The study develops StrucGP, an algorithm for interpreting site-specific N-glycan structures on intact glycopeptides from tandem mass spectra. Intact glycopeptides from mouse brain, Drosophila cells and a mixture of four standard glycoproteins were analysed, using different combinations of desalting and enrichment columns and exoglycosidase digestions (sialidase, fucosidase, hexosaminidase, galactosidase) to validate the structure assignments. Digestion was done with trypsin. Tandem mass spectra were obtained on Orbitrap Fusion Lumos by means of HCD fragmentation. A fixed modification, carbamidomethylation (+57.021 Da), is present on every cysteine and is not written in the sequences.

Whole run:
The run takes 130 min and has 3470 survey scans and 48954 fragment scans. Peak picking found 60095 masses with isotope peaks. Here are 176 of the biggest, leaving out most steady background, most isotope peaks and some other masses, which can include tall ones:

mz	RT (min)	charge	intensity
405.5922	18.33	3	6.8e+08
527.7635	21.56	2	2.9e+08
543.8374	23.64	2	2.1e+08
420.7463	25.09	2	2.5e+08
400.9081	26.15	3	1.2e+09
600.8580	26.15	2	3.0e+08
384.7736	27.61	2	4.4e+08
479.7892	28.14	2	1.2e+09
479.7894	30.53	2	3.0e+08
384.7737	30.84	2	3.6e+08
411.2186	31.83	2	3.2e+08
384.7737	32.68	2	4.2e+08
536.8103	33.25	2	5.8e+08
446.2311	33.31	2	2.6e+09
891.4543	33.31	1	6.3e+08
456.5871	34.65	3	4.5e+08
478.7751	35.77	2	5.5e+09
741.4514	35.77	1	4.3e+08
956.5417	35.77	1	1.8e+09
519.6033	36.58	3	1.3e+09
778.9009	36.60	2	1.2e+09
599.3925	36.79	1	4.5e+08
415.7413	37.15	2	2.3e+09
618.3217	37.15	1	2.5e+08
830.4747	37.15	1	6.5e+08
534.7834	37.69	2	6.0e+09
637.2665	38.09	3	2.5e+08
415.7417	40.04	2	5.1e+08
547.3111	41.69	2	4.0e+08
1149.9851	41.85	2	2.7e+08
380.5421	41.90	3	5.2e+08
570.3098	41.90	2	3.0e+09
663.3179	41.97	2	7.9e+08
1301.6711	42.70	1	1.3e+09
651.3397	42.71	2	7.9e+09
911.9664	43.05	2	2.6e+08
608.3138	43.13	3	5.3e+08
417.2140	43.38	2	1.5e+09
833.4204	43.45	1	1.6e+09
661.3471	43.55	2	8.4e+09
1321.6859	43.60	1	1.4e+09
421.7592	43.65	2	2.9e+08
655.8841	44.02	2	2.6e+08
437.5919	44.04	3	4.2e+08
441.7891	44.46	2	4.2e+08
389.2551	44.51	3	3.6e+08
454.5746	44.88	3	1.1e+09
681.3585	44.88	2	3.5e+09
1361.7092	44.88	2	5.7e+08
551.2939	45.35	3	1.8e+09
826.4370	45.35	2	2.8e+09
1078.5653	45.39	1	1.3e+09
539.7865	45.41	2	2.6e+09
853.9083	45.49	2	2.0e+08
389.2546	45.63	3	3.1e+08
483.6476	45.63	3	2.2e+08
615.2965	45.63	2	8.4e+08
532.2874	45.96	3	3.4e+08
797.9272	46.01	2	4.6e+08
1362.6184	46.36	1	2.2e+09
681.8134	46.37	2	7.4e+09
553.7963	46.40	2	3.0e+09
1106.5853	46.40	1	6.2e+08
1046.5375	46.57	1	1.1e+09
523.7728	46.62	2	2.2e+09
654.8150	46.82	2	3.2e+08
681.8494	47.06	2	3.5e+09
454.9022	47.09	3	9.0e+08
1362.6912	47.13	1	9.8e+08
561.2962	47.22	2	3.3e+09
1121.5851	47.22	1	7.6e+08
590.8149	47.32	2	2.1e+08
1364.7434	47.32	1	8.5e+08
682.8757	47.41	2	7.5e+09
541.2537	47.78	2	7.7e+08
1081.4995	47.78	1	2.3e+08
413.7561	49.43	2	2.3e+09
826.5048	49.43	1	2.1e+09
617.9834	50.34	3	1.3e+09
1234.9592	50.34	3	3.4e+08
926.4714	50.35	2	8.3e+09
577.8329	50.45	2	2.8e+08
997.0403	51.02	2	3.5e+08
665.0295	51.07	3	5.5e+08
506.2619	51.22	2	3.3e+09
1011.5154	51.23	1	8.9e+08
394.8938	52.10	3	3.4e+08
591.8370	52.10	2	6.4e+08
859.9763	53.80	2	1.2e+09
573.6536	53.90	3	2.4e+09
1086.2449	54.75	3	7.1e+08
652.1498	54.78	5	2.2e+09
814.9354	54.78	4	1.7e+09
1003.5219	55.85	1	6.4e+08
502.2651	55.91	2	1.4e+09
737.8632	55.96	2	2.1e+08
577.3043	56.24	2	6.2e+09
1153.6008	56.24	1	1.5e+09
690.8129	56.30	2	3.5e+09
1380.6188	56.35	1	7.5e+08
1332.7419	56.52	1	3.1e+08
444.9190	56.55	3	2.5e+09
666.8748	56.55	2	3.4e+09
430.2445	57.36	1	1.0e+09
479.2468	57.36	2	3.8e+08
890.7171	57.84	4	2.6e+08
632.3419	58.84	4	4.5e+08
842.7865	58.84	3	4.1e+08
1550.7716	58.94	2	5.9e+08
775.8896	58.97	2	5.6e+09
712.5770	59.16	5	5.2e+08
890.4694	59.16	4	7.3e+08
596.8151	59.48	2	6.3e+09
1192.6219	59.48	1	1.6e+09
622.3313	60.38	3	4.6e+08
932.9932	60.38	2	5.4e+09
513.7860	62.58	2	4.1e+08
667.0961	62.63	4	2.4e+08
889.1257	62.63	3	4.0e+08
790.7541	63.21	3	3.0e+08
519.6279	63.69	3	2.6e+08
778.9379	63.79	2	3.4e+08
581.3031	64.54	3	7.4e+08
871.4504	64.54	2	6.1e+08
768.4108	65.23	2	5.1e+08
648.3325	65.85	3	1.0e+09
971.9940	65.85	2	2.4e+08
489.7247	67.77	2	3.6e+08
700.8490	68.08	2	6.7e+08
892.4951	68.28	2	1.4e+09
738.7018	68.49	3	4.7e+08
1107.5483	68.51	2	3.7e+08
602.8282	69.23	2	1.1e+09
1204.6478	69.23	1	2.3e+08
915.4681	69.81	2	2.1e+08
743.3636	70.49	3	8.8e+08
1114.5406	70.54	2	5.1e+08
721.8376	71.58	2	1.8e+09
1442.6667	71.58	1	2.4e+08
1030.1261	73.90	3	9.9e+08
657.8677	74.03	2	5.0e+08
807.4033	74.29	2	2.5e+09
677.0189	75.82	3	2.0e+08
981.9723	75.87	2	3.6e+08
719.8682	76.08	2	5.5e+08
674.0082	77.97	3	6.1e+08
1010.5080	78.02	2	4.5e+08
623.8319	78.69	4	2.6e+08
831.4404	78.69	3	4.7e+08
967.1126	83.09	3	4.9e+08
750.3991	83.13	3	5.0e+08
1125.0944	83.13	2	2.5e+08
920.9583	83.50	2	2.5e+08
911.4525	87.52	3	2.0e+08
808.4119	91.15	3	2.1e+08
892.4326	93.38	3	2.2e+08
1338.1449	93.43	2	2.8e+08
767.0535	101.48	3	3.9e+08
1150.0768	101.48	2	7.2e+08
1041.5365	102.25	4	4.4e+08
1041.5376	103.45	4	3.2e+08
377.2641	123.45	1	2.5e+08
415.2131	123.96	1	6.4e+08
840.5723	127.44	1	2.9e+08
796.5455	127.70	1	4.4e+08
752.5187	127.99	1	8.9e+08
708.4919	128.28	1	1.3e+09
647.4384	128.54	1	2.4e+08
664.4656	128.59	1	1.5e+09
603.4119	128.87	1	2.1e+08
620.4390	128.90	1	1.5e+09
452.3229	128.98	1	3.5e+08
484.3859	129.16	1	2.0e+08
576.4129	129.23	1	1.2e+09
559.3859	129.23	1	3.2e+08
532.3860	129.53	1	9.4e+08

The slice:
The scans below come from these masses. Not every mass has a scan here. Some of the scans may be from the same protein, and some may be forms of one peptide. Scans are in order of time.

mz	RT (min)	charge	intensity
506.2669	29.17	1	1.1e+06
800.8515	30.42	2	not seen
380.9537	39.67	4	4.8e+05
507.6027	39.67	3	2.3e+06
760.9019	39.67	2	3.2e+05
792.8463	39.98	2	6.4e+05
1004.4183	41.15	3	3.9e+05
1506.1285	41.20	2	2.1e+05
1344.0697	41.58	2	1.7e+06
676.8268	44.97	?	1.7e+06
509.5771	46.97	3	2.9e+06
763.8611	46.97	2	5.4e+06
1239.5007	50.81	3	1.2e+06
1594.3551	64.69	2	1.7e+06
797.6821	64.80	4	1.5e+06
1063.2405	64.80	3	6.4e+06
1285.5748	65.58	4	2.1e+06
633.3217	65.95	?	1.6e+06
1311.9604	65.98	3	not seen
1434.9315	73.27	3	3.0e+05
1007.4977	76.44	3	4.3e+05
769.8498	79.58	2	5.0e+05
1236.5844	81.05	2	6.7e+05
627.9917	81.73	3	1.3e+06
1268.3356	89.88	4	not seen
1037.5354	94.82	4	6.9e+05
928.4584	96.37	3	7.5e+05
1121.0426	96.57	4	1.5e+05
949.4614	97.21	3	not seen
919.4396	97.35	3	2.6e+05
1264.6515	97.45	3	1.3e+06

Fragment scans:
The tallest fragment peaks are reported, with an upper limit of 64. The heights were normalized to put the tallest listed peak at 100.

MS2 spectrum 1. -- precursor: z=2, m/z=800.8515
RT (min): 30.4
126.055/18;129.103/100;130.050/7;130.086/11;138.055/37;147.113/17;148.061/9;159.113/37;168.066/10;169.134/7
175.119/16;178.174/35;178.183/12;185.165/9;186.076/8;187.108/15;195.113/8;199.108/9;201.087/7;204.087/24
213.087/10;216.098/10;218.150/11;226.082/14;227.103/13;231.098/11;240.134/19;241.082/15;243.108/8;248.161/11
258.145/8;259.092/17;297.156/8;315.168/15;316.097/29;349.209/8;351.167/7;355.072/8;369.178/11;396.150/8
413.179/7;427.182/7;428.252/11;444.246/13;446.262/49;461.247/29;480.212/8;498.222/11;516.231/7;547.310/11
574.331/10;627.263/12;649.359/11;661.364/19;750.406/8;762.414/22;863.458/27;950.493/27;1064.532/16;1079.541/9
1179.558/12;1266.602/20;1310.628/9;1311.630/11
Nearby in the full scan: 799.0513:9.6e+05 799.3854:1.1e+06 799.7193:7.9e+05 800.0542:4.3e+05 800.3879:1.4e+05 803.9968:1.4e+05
Candidates:
  EGM[Oxidation]SN[Deamidated]NSTTSISQAR as its M+1 isotope: strong, 90%
Source protein: Guanine nucleotide-binding protein G(I)/G(S)/G(O) subunit gamma-4 (Gng4, P50153)
Annotated peaks:
ion	m/z
y1+	175.12
b3-H2O+	316.10
y4+	461.25
y5+	574.33
y6+	661.36
y7+	762.41
y8+	863.46
y9+	950.49
y10+	1064.53
y11+	1179.56
y12+	1266.60

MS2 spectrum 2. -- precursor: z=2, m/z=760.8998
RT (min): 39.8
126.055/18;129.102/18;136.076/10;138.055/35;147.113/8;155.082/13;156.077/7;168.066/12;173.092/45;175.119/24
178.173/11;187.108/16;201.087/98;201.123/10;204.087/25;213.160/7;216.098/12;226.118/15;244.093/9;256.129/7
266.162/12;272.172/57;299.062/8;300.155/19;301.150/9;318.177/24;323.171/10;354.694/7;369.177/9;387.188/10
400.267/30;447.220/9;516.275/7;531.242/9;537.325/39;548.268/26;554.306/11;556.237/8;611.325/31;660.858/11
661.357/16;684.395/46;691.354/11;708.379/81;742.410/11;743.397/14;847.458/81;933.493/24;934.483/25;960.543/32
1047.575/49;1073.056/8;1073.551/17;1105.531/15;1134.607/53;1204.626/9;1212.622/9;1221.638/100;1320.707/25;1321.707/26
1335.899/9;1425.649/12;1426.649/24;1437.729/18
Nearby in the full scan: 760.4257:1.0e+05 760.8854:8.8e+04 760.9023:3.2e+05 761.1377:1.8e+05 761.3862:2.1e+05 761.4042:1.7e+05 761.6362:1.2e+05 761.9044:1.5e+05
Candidates:
  AEVSSSIYFHKPR: very strong, 99%
Source protein: G-protein coupled receptor 37-like 1 (Gpr37l1, Q99JG2)
Annotated peaks:
ion	m/z
Y immonium	136.08
a2+	173.09
y1+	175.12
int VS	187.11
b2+	201.09
int SI	201.12
int HK	266.16
y2+	272.17
b3+	300.16
b4-H2O+	369.18
b4+	387.19
y3+	400.27
y4+	537.33
y10++	611.33
y11++	660.86
y11++ iso1	661.36
y5+	684.40
y6+	847.46
y7+	960.54
y8+	1047.58
y9+	1134.61
y10+	1221.64
y11+	1320.71
y11+ iso1	1321.71

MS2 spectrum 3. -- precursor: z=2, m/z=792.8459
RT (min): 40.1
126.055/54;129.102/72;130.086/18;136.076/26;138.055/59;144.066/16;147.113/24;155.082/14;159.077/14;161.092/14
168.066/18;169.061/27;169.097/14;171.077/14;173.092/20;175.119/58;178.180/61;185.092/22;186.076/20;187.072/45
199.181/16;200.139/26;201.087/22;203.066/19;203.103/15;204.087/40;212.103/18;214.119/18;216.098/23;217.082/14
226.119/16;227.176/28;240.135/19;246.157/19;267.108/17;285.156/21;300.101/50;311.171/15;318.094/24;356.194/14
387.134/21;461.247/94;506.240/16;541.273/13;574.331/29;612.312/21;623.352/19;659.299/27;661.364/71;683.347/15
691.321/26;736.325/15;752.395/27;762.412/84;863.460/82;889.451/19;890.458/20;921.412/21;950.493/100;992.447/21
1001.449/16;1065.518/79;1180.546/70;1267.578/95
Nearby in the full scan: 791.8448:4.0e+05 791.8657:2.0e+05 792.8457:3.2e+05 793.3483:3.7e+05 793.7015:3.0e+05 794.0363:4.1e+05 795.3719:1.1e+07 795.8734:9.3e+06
Candidates:
  EGMSN[Deamidated]N[Deamidated]STTSISQAR: very strong, 99%
Source protein: Guanine nucleotide-binding protein G(I)/G(S)/G(O) subunit gamma-4 (Gng4, P50153)
Annotated peaks:
ion	m/z
a2+	159.08
b2-H2O+	169.06
y1+	175.12
int TT-H2O	185.09
b2+	187.07
int SN[Deamidated]	203.07
int TT	203.10
int SQ	216.10
y2+	246.16
b3-H2O+	300.10
int SN[Deamidated]N[Deamidated]	318.09
b4-H2O+	387.13
y4+	461.25
y5+	574.33
y6+	661.36
y7+	762.41
y8+	863.46
y9+	950.49
y10+	1065.52
y11+	1180.55
y12+	1267.58

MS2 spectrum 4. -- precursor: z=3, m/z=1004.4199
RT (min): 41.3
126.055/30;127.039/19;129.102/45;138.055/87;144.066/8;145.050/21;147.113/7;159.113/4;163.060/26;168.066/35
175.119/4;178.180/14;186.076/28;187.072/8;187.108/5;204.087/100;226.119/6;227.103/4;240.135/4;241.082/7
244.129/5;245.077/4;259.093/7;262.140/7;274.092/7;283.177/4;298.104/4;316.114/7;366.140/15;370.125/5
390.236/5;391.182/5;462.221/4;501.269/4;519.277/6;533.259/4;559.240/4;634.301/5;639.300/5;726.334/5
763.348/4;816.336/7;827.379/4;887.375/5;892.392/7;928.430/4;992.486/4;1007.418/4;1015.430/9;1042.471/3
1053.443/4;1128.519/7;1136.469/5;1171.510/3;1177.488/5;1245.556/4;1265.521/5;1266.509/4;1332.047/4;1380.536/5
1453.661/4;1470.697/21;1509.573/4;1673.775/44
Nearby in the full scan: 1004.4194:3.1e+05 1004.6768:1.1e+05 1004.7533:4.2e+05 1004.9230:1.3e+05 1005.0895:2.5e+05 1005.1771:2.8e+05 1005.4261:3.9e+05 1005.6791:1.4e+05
Candidates:
  SVLEN[Glycan:HexNAc2Hex7]TTSYEEAK: strong, 90%
Source protein: Acid ceramidase (Asah1, Q9WV54)
Annotated peaks:
ion	m/z
y1-H2O+	129.10
oxonium HexNAc fragment	138.06
oxonium HexNAc fragment	144.07
y1+	147.11
a2+	159.11
oxonium HexNAc-2H2O	168.07
oxonium HexNAc-H2O	186.08
b2+	187.11
oxonium HexNAc	204.09
int EE-H2O	241.08
int EE	259.09
oxonium HexHexNAc	366.14
y5+	639.30
y6+	726.33
y7+	827.38
y8+	928.43
y9+	1042.47
y10+	1171.51
Y0+	1470.70
Y1+	1673.78

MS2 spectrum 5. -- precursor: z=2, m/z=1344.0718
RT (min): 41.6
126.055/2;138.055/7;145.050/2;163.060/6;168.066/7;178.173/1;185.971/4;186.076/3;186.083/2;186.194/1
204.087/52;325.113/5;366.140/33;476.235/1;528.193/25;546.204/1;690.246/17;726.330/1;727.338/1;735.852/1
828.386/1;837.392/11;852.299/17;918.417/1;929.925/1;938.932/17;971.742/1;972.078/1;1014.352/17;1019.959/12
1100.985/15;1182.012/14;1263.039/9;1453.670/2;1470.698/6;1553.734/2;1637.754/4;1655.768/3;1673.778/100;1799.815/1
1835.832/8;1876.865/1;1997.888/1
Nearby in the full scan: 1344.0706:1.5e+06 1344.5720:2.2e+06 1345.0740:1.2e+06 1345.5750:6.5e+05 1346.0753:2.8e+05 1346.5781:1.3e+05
Candidates: unknown

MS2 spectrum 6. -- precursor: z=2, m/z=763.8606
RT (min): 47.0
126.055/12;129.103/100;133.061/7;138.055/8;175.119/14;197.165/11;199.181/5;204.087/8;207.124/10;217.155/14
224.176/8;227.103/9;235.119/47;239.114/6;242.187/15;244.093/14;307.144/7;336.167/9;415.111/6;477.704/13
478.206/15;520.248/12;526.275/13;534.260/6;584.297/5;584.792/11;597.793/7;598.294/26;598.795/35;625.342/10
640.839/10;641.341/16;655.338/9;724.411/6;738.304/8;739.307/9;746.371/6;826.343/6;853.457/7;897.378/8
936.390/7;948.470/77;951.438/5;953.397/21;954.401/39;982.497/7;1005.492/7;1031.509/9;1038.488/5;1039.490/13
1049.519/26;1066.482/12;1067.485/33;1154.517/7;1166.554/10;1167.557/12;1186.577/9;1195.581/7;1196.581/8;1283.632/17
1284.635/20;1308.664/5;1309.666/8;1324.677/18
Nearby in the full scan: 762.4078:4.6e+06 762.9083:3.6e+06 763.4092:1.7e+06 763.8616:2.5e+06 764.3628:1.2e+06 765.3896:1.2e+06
Candidates:
  DQPHTPAWNAAYR: strong, 90%
Source protein: Cadherin-2 (Cdh2, P15116)
Annotated peaks:
ion	m/z
y1+	175.12
b2+	244.09
int PHT	336.17
b4+	478.21
y10-H2O++	584.79
y8+	948.47
y9-H2O+	1031.51
y9+	1049.52
y10+	1186.58
y11+	1283.63
y11+ iso1	1284.64

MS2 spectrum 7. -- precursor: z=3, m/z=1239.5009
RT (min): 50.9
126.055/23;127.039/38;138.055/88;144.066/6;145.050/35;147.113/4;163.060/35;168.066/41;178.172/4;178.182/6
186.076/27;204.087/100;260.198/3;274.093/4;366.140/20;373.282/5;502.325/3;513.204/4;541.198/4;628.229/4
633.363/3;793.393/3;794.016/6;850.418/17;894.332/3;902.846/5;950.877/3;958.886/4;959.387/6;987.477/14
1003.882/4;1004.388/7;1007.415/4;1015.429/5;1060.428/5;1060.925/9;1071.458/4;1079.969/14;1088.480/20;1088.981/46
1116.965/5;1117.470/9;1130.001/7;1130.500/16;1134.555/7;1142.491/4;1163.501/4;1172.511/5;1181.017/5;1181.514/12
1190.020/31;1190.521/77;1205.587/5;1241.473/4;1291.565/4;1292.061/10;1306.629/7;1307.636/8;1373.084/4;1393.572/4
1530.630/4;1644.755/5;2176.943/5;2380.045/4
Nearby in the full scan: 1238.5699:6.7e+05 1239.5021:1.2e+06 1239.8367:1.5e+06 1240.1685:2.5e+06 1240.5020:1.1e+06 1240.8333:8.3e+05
Candidates:
  WGCHSN[Glycan:HexNAc2Hex7]QTAFHGCMELLK: strong, 90%
Source protein: Contactin-associated protein 1 (Cntnap1, O54991)
Annotated peaks:
ion	m/z
oxonium HexNAc fragment	138.06
oxonium HexNAc fragment	144.07
y1+	147.11
oxonium HexNAc-2H2O	168.07
oxonium HexNAc-H2O	186.08
oxonium HexNAc	204.09
y2+	260.20
oxonium HexHexNAc	366.14
y3+	373.28
y4+	502.33
b9-NH3++	513.20
b4+	541.20
b5+	628.23
y5+	633.36
y6+	793.39
y7+	850.42
b16++	958.89
b16++ iso1	959.39
y8+	987.48
b17++	1015.43
Y0++	1088.48
Y0++ iso1	1088.98
y9+	1134.56
Y1++	1190.02
Y1++ iso1	1190.52
y10+	1205.59
Y2++	1291.57
Y2++ iso1	1292.06
y11+	1306.63
y11+ iso1	1307.64

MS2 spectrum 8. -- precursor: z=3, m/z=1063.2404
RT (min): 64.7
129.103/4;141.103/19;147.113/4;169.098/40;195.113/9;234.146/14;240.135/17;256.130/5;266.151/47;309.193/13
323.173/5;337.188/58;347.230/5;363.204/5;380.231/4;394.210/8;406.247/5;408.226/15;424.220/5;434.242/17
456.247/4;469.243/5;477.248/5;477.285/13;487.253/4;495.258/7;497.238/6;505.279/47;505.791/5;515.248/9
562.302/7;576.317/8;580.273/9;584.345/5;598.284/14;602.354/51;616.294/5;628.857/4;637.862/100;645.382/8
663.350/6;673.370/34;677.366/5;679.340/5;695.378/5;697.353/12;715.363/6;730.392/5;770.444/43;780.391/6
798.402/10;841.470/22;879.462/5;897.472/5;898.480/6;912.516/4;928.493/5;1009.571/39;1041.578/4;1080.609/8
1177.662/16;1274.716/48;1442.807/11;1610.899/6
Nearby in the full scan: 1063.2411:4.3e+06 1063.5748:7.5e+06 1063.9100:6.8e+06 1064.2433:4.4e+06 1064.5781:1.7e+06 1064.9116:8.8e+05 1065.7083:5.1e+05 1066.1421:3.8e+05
Candidates:
  EAASGVTVTVTGPPAAPAPAPAPPAPAAPAPGTLSK: strong, 90%
Source protein: Voltage-dependent calcium channel gamma-8 subunit (Cacng8, Q8VHW2)
Annotated peaks:
ion	m/z
y1-H2O+	129.10
int PA-CO	141.10
y1+	147.11
int PA	169.10
int PP	195.11
y2+	234.15
int PAA	240.14
int TGP	256.13
int PPA	266.15
int GPPA	323.17
int PPAA	337.19
y3+	347.23
int PAPP	363.20
int PAAPA	408.23
int PAPGT	424.22
int PPAAP	434.24
int PGTLS	456.25
a6+	487.25
b6-H2O+	497.24
int PPAAPA	505.28
b6+	515.25
y6-H2O+	584.35
b7-H2O+	598.28
y6+	602.35
b7+	616.29
y14-H2O++	628.86
y14++	637.86
b8-H2O+	697.35
b8+	715.36
y8+	770.44
b9-H2O+	798.40
b10-H2O+	897.47
y10+	912.52
y11+	1009.57
y12+	1080.61
y13+	1177.66
y14+	1274.72
y16+	1442.81
y18+	1610.90

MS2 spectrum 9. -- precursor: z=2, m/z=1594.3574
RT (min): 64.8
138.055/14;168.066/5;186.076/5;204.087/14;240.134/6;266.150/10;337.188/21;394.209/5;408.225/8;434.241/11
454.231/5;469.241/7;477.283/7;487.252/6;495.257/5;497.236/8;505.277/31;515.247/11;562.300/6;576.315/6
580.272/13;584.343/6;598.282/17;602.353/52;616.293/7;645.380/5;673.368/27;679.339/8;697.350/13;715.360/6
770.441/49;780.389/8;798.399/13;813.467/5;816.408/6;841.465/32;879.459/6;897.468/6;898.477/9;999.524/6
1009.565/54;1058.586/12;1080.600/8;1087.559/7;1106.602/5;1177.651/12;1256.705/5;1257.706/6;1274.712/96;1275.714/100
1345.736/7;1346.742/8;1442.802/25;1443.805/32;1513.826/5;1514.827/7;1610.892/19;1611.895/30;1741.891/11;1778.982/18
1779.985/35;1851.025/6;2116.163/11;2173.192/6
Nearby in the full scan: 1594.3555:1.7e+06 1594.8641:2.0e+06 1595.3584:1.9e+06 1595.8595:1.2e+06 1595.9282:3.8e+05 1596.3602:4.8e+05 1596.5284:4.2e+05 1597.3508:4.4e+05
The same neutral mass as scan 8, in a different charge state and at about the same time. Recurring here: that scan's y6+, y8+, y11+, y12+, y13+, y14+, y16+ and y18+.
Candidates:
  EAASGVTVTVTGPPAAPAPAPAPPAPAAPAPGTLSK: strong, 90%
Source protein: Voltage-dependent calcium channel gamma-8 subunit (Cacng8, Q8VHW2)
Annotated peaks:
ion	m/z
int PAA	240.13
int PPA	266.15
int PPAA	337.19
int PAAPA	408.23
int PPAAP	434.24
a6+	487.25
b6-H2O+	497.24
int PPAAPA	505.28
b6+	515.25
y6-H2O+	584.34
b7-H2O+	598.28
y6+	602.35
b7+	616.29
b8-H2O+	697.35
b8+	715.36
y8+	770.44
b9-H2O+	798.40
b9+	816.41
y9+	841.47
b10-H2O+	897.47
y11+	1009.57
y12+	1080.60
y13+	1177.65
y14-H2O+	1256.71
y14-H2O+ iso1	1257.71
y14+	1274.71
y14+ iso1	1275.71
y15+	1345.74
y15+ iso1	1346.74
y16+	1442.80
y16+ iso1	1443.81
y17+	1513.83
y17+ iso1	1514.83
y18+	1610.89
y18+ iso1	1611.90
y20+	1778.98
y20+ iso1	1779.99

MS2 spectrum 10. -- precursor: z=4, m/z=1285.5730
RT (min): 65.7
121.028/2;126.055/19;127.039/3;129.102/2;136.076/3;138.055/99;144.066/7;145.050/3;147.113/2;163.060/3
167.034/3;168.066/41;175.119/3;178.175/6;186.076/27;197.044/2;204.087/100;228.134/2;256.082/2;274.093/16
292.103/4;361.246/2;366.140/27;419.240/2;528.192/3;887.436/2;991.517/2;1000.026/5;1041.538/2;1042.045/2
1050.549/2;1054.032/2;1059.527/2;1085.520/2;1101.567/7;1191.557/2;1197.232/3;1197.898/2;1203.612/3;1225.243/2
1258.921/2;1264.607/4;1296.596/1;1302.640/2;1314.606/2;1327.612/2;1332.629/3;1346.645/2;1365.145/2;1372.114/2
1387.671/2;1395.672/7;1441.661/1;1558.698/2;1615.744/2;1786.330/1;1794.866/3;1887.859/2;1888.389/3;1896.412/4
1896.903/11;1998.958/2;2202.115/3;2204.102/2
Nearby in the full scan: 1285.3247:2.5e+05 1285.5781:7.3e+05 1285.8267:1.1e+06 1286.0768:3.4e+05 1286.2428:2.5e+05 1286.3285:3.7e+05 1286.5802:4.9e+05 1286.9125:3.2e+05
Candidates: not identified

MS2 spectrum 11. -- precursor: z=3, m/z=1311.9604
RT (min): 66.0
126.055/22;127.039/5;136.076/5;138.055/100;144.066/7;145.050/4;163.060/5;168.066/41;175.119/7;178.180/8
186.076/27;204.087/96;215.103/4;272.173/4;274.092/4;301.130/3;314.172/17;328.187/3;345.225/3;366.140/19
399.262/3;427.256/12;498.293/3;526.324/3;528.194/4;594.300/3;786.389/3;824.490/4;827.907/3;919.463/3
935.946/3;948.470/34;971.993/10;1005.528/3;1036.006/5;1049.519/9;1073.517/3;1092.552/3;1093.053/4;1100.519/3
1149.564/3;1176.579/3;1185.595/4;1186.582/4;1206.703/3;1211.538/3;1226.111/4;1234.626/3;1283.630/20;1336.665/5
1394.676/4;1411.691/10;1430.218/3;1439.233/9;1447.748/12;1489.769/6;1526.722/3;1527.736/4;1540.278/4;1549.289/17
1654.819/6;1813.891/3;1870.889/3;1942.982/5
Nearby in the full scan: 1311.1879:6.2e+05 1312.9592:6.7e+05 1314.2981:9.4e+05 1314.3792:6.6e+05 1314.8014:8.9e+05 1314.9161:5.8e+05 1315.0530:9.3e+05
Candidates:
  VDVIVANLTVTDKDQPHTPAWNAAYR, glycosylated (about 1038 Da of glycan, composition uncertain), taking the precursor as the M+1 isotope peak: strong, 90%
Source protein: Cadherin-2 (Cdh2, P15116)
Annotated peaks:
ion	m/z
Y immonium	136.08
oxonium HexNAc fragment	138.06
oxonium HexNAc fragment	144.07
oxonium HexNAc-2H2O	168.07
y1+	175.12
oxonium HexNAc-H2O	186.08
oxonium HexNAc	204.09
b2+	215.10
int WN	301.13
b3+	314.17
int DVI	328.19
oxonium HexHexNAc	366.14
a4+	399.26
b4+	427.26
b5+	526.32
oxonium Hex2HexNAc	528.19
y5+	594.30
b8+	824.49
y14++	827.91
y16++	935.95
y8+	948.47
y18++	1036.01
y9+	1049.52
y19++	1092.55
y19++ iso1	1093.05
y20++	1149.56
y21-NH3++	1176.58
y10+	1186.58
y22-NH3++	1226.11
y22++	1234.63
y11+	1283.63
y12+	1411.69
Y0++	1447.75
y13+	1526.72
y13+ iso1	1527.74
Y1++	1549.29
y14+	1654.82
y16+	1870.89

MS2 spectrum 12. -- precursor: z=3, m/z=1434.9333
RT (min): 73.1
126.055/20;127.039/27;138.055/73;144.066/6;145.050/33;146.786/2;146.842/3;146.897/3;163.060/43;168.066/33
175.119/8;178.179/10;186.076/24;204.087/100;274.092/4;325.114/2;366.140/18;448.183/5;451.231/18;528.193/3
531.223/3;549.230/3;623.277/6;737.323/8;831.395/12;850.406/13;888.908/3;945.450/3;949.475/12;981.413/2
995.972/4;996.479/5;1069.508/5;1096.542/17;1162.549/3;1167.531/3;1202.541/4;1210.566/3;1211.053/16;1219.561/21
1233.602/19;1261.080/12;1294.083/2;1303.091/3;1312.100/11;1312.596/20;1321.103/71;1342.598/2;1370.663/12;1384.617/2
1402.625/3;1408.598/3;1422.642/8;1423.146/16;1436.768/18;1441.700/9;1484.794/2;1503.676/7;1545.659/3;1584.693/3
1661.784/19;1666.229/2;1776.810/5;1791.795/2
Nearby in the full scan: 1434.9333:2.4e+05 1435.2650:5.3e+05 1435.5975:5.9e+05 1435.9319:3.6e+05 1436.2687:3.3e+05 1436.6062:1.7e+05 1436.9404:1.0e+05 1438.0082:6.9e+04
Candidates:
  DANFTLDGYAHHFVLNGDFER plus an N-glycan near 1865 Da; its composition is open: strong, 90%
Source protein: Contactin-associated protein 1 (Cntnap1, O54991)
Annotated peaks:
ion	m/z
oxonium HexNAc fragment	138.06
oxonium HexNAc fragment	144.07
oxonium HexNAc-2H2O	168.07
y1+	175.12
oxonium HexNAc-H2O	186.08
oxonium HexNAc	204.09
oxonium HexHexNAc	366.14
b4+	448.18
y3+	451.23
oxonium Hex2HexNAc	528.19
b5-H2O+	531.22
b5+	549.23
y5+	623.28
y6+	737.32
y14++	831.40
y7+	850.41
y15++	888.91
y16++	945.45
y8+	949.48
y17++	995.97
y17++ iso1	996.48
y18++	1069.51
y9+	1096.54
Y0++	1219.56
y10+	1233.60
Y1++	1321.10
y11+	1370.66
Y2++	1422.64
Y2++ iso1	1423.15
y12+	1441.70
Y3++	1503.68
Y4++	1584.69
y14+	1661.78
y15+	1776.81

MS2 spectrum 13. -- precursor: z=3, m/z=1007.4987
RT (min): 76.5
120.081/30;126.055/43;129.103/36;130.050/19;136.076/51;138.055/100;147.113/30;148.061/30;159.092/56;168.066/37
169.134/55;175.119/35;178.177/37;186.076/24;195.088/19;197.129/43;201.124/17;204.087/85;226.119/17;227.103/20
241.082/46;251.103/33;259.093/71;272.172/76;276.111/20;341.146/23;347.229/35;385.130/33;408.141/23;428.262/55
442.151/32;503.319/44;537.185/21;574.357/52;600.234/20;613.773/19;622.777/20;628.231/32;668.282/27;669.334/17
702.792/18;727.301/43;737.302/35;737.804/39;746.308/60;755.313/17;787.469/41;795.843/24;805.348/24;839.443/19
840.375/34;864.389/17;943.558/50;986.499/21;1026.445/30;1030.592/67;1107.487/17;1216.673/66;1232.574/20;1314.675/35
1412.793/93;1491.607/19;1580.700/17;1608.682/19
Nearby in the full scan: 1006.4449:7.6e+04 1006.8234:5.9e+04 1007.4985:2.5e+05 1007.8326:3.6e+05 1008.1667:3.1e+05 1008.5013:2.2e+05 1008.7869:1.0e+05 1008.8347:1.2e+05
Candidates:
  SCHGWVLGEHGDSSVPVWSGVNVAGVSLK: very strong, 99%
Source protein: L-lactate dehydrogenase A chain (Ldha, P06151)
Annotated peaks:
ion	m/z
y1-H2O+	129.10
y1+	147.11
W immonium	159.09
y3+	347.23
b3+	385.13
b4+	442.15
y5+	503.32
y6+	574.36
a5+	600.23
b5+	628.23
b12++	668.28
b13-H2O++	702.79
b6+	727.30
b14-H2O++	746.31
b14++	755.31
y8+	787.47
b15-H2O++	795.84
y10+	943.56
b9+	1026.45
y11+	1030.59
y12+	1216.67
y14+	1412.79
b14-H2O+	1491.61
a15+	1580.70
b15+	1608.68

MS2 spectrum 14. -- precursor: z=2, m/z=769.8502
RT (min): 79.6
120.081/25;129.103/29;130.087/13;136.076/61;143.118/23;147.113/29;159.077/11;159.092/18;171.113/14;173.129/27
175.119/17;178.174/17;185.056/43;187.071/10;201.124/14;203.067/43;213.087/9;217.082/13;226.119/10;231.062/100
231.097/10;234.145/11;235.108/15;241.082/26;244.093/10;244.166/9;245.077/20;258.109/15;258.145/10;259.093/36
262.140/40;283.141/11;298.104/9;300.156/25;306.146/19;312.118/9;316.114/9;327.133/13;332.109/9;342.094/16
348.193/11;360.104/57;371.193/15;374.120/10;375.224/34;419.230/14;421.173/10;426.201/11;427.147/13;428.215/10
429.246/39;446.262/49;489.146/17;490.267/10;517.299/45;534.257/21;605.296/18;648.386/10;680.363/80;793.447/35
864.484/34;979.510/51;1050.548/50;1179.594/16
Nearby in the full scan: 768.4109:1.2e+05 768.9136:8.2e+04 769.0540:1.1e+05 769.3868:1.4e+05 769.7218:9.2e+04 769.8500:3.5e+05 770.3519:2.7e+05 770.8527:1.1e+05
Candidates:
  DDEEADAIYAALDK: very strong, 99%
Source protein: Pre-mRNA-processing factor 6 (Prpf6, Q91YR7)
Annotated peaks:
ion	m/z
y1-H2O+	129.10
y1-NH3+	130.09
Y immonium	136.08
y1+	147.11
int AD-CO	159.08
int AD	187.07
a2+	203.07
int DE-CO	217.08
b2+	231.06
int EE-CO	231.10
int YA	235.11
int EE-H2O	241.08
int DE	245.08
int ADA	258.11
int EE	259.09
y2+	262.14
int EAD-H2O	298.10
int DAI	300.16
int YAA	306.15
int EAD	316.11
a3+	332.11
b3-H2O+	342.09
int AIY	348.19
b3+	360.10
int ADAI	371.19
int DEE	374.12
y3+	375.22
int AIYA	419.23
y4+	446.26
b4+	489.15
y5+	517.30
y6+	680.36
y7+	793.45
y8+	864.48
y9+	979.51
y10+	1050.55
y11+	1179.59

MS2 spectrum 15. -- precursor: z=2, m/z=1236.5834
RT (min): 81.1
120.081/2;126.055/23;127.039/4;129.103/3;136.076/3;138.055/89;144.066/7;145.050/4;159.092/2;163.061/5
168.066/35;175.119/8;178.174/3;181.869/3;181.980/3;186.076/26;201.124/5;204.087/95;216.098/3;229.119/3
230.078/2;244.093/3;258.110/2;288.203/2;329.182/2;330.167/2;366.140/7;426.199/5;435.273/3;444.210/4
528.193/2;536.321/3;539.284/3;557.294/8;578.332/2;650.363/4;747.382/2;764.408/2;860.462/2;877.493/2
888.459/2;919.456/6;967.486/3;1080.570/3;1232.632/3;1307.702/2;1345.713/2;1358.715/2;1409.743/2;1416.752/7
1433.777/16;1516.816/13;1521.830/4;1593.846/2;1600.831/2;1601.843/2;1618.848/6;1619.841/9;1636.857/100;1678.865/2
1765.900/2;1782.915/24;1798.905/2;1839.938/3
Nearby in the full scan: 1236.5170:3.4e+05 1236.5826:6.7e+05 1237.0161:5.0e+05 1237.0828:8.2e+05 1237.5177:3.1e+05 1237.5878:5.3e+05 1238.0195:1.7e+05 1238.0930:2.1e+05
Candidates:
  DITNLIN[Glycan:HexNAc2Hex3Fuc1]NTFIR: strong, 90%
Source protein: Sortilin (Sort1, Q6PHU5)
Annotated peaks:
ion	m/z
F immonium	120.08
oxonium HexNAc fragment	138.06
oxonium HexNAc fragment	144.07
oxonium HexNAc-2H2O	168.07
y1+	175.12
oxonium HexNAc-H2O	186.08
a2+	201.12
oxonium HexNAc	204.09
int TN	216.10
b2+	229.12
y2+	288.20
int ITN	329.18
b3+	330.17
oxonium HexHexNAc	366.14
b4-H2O+	426.20
y3+	435.27
b4+	444.21
oxonium Hex2HexNAc	528.19
y4+	536.32
b5-H2O+	539.28
b5+	557.29
y5+	650.36
y6-NH3+	747.38
y6+	764.41
y7-NH3+	860.46
y7+	877.49
Y0+	1433.78
Y1+	1636.86
Y1+Fuc+	1782.92
Y2+	1839.94

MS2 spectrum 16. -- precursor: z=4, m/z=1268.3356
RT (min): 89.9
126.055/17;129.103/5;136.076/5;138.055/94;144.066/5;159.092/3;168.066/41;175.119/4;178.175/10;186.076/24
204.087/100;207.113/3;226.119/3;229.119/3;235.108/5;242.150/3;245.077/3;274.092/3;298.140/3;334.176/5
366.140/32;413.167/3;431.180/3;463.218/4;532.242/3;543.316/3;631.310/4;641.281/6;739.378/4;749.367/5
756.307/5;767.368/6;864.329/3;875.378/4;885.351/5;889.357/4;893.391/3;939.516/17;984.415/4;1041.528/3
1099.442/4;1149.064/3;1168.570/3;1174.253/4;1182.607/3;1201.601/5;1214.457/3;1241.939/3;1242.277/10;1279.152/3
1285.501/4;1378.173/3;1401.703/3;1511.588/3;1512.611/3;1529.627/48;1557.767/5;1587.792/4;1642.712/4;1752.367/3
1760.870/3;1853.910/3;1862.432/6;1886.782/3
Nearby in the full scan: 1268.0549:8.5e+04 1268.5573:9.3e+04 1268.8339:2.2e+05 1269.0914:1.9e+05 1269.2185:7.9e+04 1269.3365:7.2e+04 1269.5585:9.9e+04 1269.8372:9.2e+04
Candidates: no peptide assigned

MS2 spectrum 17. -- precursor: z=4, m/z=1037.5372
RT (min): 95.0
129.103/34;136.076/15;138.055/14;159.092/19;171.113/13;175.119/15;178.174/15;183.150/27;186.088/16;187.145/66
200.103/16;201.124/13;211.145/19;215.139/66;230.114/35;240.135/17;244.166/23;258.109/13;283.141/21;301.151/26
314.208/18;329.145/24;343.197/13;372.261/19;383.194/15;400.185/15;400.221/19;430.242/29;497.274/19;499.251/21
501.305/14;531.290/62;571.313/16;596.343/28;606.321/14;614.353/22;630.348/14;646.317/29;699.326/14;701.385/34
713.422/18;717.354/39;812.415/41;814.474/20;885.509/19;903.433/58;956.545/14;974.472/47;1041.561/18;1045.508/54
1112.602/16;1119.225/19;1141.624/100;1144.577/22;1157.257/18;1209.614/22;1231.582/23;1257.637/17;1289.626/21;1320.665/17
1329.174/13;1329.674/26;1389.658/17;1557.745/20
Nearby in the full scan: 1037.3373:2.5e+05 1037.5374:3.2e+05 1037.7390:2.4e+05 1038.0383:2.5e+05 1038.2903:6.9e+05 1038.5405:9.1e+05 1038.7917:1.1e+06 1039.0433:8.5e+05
Candidates:
  TLVIEMVMATDMSCHFQQIKAMKTALQQPEAIEKPK as its M+1 isotope: very weak, 30%
  LSQVSDSVSGQTVVDPKGYLTDLNSM[Oxidation]IPTHGGDINDIKK as its M+2 isotope: very weak, 15%
The fragments do not clearly separate these candidates.
Source protein: Dual specificity calcium/calmodulin-dependent 3',5'-cyclic nucleotide phosphodiesterase 1C (Pde1c, Q64338), if the peptide is right
Annotated peaks, taking the likeliest candidate:
ion	m/z
y1-H2O+	129.10
a2+	187.15
b2+	215.14
y2+	244.17
b3+	314.21
y3+	372.26
y4+	501.31
y7+	814.47
b24-NH3++	1389.66

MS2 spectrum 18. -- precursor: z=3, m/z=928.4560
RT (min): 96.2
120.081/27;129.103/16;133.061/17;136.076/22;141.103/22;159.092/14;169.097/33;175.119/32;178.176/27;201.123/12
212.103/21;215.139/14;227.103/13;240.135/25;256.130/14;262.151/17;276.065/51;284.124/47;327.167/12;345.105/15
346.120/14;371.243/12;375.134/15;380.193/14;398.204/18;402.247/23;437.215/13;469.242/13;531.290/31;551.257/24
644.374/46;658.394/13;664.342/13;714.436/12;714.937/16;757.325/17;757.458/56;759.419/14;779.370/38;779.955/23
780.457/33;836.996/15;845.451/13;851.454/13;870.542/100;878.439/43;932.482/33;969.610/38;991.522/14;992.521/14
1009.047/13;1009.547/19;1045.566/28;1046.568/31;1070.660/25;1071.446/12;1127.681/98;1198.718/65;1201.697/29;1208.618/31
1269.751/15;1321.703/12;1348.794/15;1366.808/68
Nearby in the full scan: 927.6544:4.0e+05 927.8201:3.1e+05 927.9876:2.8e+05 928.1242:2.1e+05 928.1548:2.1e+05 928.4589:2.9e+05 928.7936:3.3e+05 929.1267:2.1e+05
Candidates:
  DCVGPEVENACANPAAGTVILLENLR as its M+1 isotope: strong, 90%
Source protein: Phosphoglycerate kinase 1 (Pgk1, P09411)
Annotated peaks:
ion	m/z
int PA-CO	141.10
int PA	169.10
y1+	175.12
int TV	201.12
int NP	212.10
int PE	227.10
int PAA	240.14
b2+	276.07
int GPE	284.12
int NAC	346.12
b3+	375.13
int PAAGT	398.20
y3+	402.25
y4+	531.29
y5+	644.37
b7+	757.33
y6+	757.46
y7+	870.54
y8+	969.61
y9+	1070.66
b10+	1071.45
y10+	1127.68
y11+	1198.72
y12+	1269.75
y13-H2O+	1348.79
y13+	1366.81

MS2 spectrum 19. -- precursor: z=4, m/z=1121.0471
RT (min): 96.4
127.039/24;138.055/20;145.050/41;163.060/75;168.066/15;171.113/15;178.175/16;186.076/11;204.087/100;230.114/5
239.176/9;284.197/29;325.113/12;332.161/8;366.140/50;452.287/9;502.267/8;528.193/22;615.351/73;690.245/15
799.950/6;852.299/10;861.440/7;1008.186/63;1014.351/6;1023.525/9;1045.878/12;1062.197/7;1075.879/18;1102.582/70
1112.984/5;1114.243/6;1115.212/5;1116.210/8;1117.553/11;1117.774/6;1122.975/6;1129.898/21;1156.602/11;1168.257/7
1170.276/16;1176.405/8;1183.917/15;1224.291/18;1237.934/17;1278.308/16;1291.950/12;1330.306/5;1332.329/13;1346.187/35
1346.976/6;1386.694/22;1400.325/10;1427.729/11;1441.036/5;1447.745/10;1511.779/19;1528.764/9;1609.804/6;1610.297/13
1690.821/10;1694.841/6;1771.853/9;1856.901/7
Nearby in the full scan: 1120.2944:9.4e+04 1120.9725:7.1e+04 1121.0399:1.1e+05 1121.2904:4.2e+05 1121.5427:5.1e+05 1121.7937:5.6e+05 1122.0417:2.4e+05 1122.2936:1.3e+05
Candidates: no confident match

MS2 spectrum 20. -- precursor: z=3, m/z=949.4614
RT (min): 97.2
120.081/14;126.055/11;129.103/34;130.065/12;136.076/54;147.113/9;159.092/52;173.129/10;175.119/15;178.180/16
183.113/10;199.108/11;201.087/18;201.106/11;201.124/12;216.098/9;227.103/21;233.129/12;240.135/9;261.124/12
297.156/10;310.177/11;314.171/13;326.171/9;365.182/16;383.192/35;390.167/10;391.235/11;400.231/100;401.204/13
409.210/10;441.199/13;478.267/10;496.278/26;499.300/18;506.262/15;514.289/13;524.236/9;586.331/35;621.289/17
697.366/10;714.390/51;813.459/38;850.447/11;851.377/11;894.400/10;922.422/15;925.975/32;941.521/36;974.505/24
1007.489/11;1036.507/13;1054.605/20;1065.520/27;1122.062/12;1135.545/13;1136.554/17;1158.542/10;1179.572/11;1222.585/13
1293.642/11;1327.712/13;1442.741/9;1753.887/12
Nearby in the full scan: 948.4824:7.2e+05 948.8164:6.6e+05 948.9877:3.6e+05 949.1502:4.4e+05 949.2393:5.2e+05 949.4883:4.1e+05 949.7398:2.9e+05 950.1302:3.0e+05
Candidates:
  TTTVST[Phospho]PMPPPVDDSWLQVQSVPAGR: very weak, 25%
  TTTVS[Phospho]TPMPPPVDDSWLQVQSVPAGR: very weak, 25%
  T[Phospho]TTVSTPMPPPVDDSWLQVQSVPAGR: very weak, 15%
  TT[Phospho]TVSTPMPPPVDDSWLQVQSVPAGR: very weak, 15%
Positional isomers that this scan does not fully resolve.
Source protein: Dynamin-1 (Dnm1, P39053)
Annotated peaks, taking the likeliest candidate:
ion	m/z
W immonium	159.09
int TV-CO	173.13
y1+	175.12
int TV-H2O	183.11
int TV	201.12
int QS	216.10
int PPPV	391.24
y4+	400.23
int PPVD	409.21
y5+	499.30
int PPPVD	506.26
int PPVDD	524.24
y6+	586.33
int PPPVDD	621.29
y7-NH3+	697.37
y7+	714.39
y8+	813.46
y17++	925.98
y9+	941.52
y18++	974.51
y10+	1054.61
y12+	1327.71
y13+	1442.74
y16+	1753.89

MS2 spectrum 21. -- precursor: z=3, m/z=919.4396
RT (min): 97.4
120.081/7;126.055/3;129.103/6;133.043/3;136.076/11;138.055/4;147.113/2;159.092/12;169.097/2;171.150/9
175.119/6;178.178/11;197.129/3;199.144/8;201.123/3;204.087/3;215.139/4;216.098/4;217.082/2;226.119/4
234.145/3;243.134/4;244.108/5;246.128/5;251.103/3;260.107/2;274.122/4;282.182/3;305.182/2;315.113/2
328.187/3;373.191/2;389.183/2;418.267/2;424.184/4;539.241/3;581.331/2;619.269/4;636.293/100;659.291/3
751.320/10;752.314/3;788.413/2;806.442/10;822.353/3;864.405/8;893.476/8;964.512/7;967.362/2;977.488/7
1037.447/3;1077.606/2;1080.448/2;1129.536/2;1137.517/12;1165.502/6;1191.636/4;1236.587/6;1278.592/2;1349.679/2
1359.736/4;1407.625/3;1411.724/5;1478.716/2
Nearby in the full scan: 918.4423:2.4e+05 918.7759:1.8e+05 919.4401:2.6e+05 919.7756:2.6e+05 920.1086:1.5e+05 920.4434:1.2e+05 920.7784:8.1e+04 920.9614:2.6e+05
Candidates:
  VVESEDYSQQLEIVCLIDPGCFR: very strong, 99%
Source protein: Ribosome maturation protein SBDS (Sbds, P70122)
Annotated peaks:
ion	m/z
F immonium	120.08
C(cam) immonium	133.04
Y immonium	136.08
a2+	171.15
y1+	175.12
b2+	199.14
int LE-CO	215.14
int SQ	216.10
int ES	217.08
int LE	243.13
int CL-CO	246.13
int YS	251.10
int VC	260.11
int CL	274.12
int PGC	315.11
b3+	328.19
int IVC	373.19
y4+	539.24
y5-NH3+	619.27
y5+	636.29
b6+	659.29
y6+	751.32
b7+	822.35
y7+	864.41
y8+	977.49
b9+	1037.45
y9+	1137.52
b10+	1165.50
y10+	1236.59
b11+	1278.59
y11+	1349.68
b12+	1407.63
y12+	1478.72

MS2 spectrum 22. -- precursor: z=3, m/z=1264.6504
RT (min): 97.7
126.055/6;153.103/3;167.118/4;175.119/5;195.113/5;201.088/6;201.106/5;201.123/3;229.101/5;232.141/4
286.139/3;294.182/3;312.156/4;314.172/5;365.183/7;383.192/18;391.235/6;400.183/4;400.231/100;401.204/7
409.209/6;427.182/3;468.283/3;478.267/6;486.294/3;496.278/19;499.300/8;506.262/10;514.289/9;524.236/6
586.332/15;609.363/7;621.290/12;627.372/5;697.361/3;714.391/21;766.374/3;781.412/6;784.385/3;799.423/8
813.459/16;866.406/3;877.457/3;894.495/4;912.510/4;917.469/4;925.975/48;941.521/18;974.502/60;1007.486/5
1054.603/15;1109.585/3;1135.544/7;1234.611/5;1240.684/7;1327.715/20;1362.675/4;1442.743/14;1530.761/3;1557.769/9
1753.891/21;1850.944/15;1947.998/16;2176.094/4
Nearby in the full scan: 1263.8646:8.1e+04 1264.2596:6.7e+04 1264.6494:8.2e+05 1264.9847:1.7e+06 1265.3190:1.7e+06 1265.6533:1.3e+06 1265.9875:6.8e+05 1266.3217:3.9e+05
Candidates:
  EALSIIGDINTTTVSTPMPPPVDDSWLQVQSVPAGR: very strong, 99%
Source protein: Dynamin-1 (Dnm1, P39053)
Annotated peaks:
ion	m/z
int PP-CO	167.12
y1+	175.12
int PP	195.11
b2+	201.09
int PM-CO	201.11
int LS	201.12
int PM	229.10
y2+	232.14
int IGD	286.14
int PPV	294.18
int PVD	312.16
b3+	314.17
b4-H2O+	383.19
int PPPV	391.24
int GDIN	400.18
y4+	400.23
b4+	401.20
int PPVD	409.21
int PVDD	427.18
a5+	486.29
b5-H2O+	496.28
y5+	499.30
int PPPVD	506.26
b5+	514.29
int PPVDD	524.24
y6+	586.33
b6-H2O+	609.36
int PPPVDD	621.29
b6+	627.37
y7-NH3+	697.36
y7+	714.39
b8-H2O+	781.41
b8+	799.42
y8+	813.46
y16++	877.46
b9-H2O+	894.50
b9+	912.51
y17-NH3++	917.47
y17++	925.98
y9+	941.52
y18++	974.50
y10+	1054.60
b11-H2O+	1109.59
y11+	1240.68
y12+	1327.72
y13+	1442.74
y14+	1557.77
y16+	1753.89
y17+	1850.94
y18+	1948.00
y20+	2176.09

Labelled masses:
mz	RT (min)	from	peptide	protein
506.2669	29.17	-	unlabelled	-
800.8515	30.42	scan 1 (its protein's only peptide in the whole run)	EGM[Oxidation]SN[Deamidated]NSTTSISQAR as its M+1 isotope	Gng4 (rests on one peptide)
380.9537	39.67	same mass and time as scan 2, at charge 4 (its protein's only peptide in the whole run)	AEVSSSIYFHKPR	Gpr37l1 (rests on one peptide)
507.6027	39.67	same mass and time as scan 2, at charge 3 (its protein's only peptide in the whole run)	AEVSSSIYFHKPR	Gpr37l1 (rests on one peptide)
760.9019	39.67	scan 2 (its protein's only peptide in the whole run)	AEVSSSIYFHKPR	Gpr37l1 (rests on one peptide)
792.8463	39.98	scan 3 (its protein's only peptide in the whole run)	EGMSN[Deamidated]N[Deamidated]STTSISQAR	Gng4 (rests on one peptide)
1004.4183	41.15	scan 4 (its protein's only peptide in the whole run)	SVLEN[Glycan:HexNAc2Hex7]TTSYEEAK	Asah1 (rests on one peptide)
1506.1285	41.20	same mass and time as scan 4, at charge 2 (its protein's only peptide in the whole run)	SVLEN[Glycan:HexNAc2Hex7]TTSYEEAK	Asah1 (rests on one peptide)
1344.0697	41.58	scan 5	unlabelled	-
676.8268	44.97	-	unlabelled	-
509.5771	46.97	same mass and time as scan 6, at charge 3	DQPHTPAWNAAYR	Cdh2
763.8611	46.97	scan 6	DQPHTPAWNAAYR	Cdh2
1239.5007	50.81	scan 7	WGCHSN[Glycan:HexNAc2Hex7]QTAFHGCMELLK	Cntnap1
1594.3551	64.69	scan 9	EAASGVTVTVTGPPAAPAPAPAPPAPAAPAPGTLSK	Cacng8
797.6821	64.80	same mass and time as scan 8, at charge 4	EAASGVTVTVTGPPAAPAPAPAPPAPAAPAPGTLSK	Cacng8
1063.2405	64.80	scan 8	EAASGVTVTVTGPPAAPAPAPAPPAPAAPAPGTLSK	Cacng8
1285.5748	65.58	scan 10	unlabelled	-
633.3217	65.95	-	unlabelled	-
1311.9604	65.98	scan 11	VDVIVANLTVTDKDQPHTPAWNAAYR carrying about 1038 Da of N-glycan of unsettled composition, taking the precursor as the M+1 isotope peak	Cdh2
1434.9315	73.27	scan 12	DANFTLDGYAHHFVLNGDFER plus an N-glycan near 1865 Da; its composition is open	Cntnap1
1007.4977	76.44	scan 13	SCHGWVLGEHGDSSVPVWSGVNVAGVSLK	Ldha
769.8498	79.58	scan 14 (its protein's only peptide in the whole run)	DDEEADAIYAALDK	Prpf6 (rests on one peptide)
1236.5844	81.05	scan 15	DITNLIN[Glycan:HexNAc2Hex3Fuc1]NTFIR	Sort1
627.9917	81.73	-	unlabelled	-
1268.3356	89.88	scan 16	unlabelled	-
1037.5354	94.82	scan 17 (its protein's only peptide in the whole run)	TLVIEMVMATDMSCHFQQIKAMKTALQQPEAIEKPK as its M+1 isotope (only a guess)	Pde1c, if the peptide is right (rests on one peptide)
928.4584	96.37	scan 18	DCVGPEVENACANPAAGTVILLENLR as its M+1 isotope	Pgk1
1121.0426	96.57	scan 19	unlabelled	-
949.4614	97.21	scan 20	TTTVST[Phospho]PMPPPVDDSWLQVQSVPAGR (site uncertain)	Dnm1
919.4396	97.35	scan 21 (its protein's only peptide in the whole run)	VVESEDYSQQLEIVCLIDPGCFR	Sbds (rests on one peptide)
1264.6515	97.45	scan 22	EALSIIGDINTTTVSTPMPPPVDDSWLQVQSVPAGR	Dnm1

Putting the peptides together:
- Scans 6 and 11: 2 peptides of Cadherin-2 (Cdh2, P15116). These scans cover residues 396-421 of its 906 residues.
- Scans 7 and 12: 2 peptides of Contactin-associated protein 1 (Cntnap1, O54991). These scans cover residues 275-295 and 495-512 of its 1385 residues.
- Scans 20 and 22: 2 peptides of Dynamin-1 (Dnm1, P39053). These scans cover residues 737-772 of its 867 residues.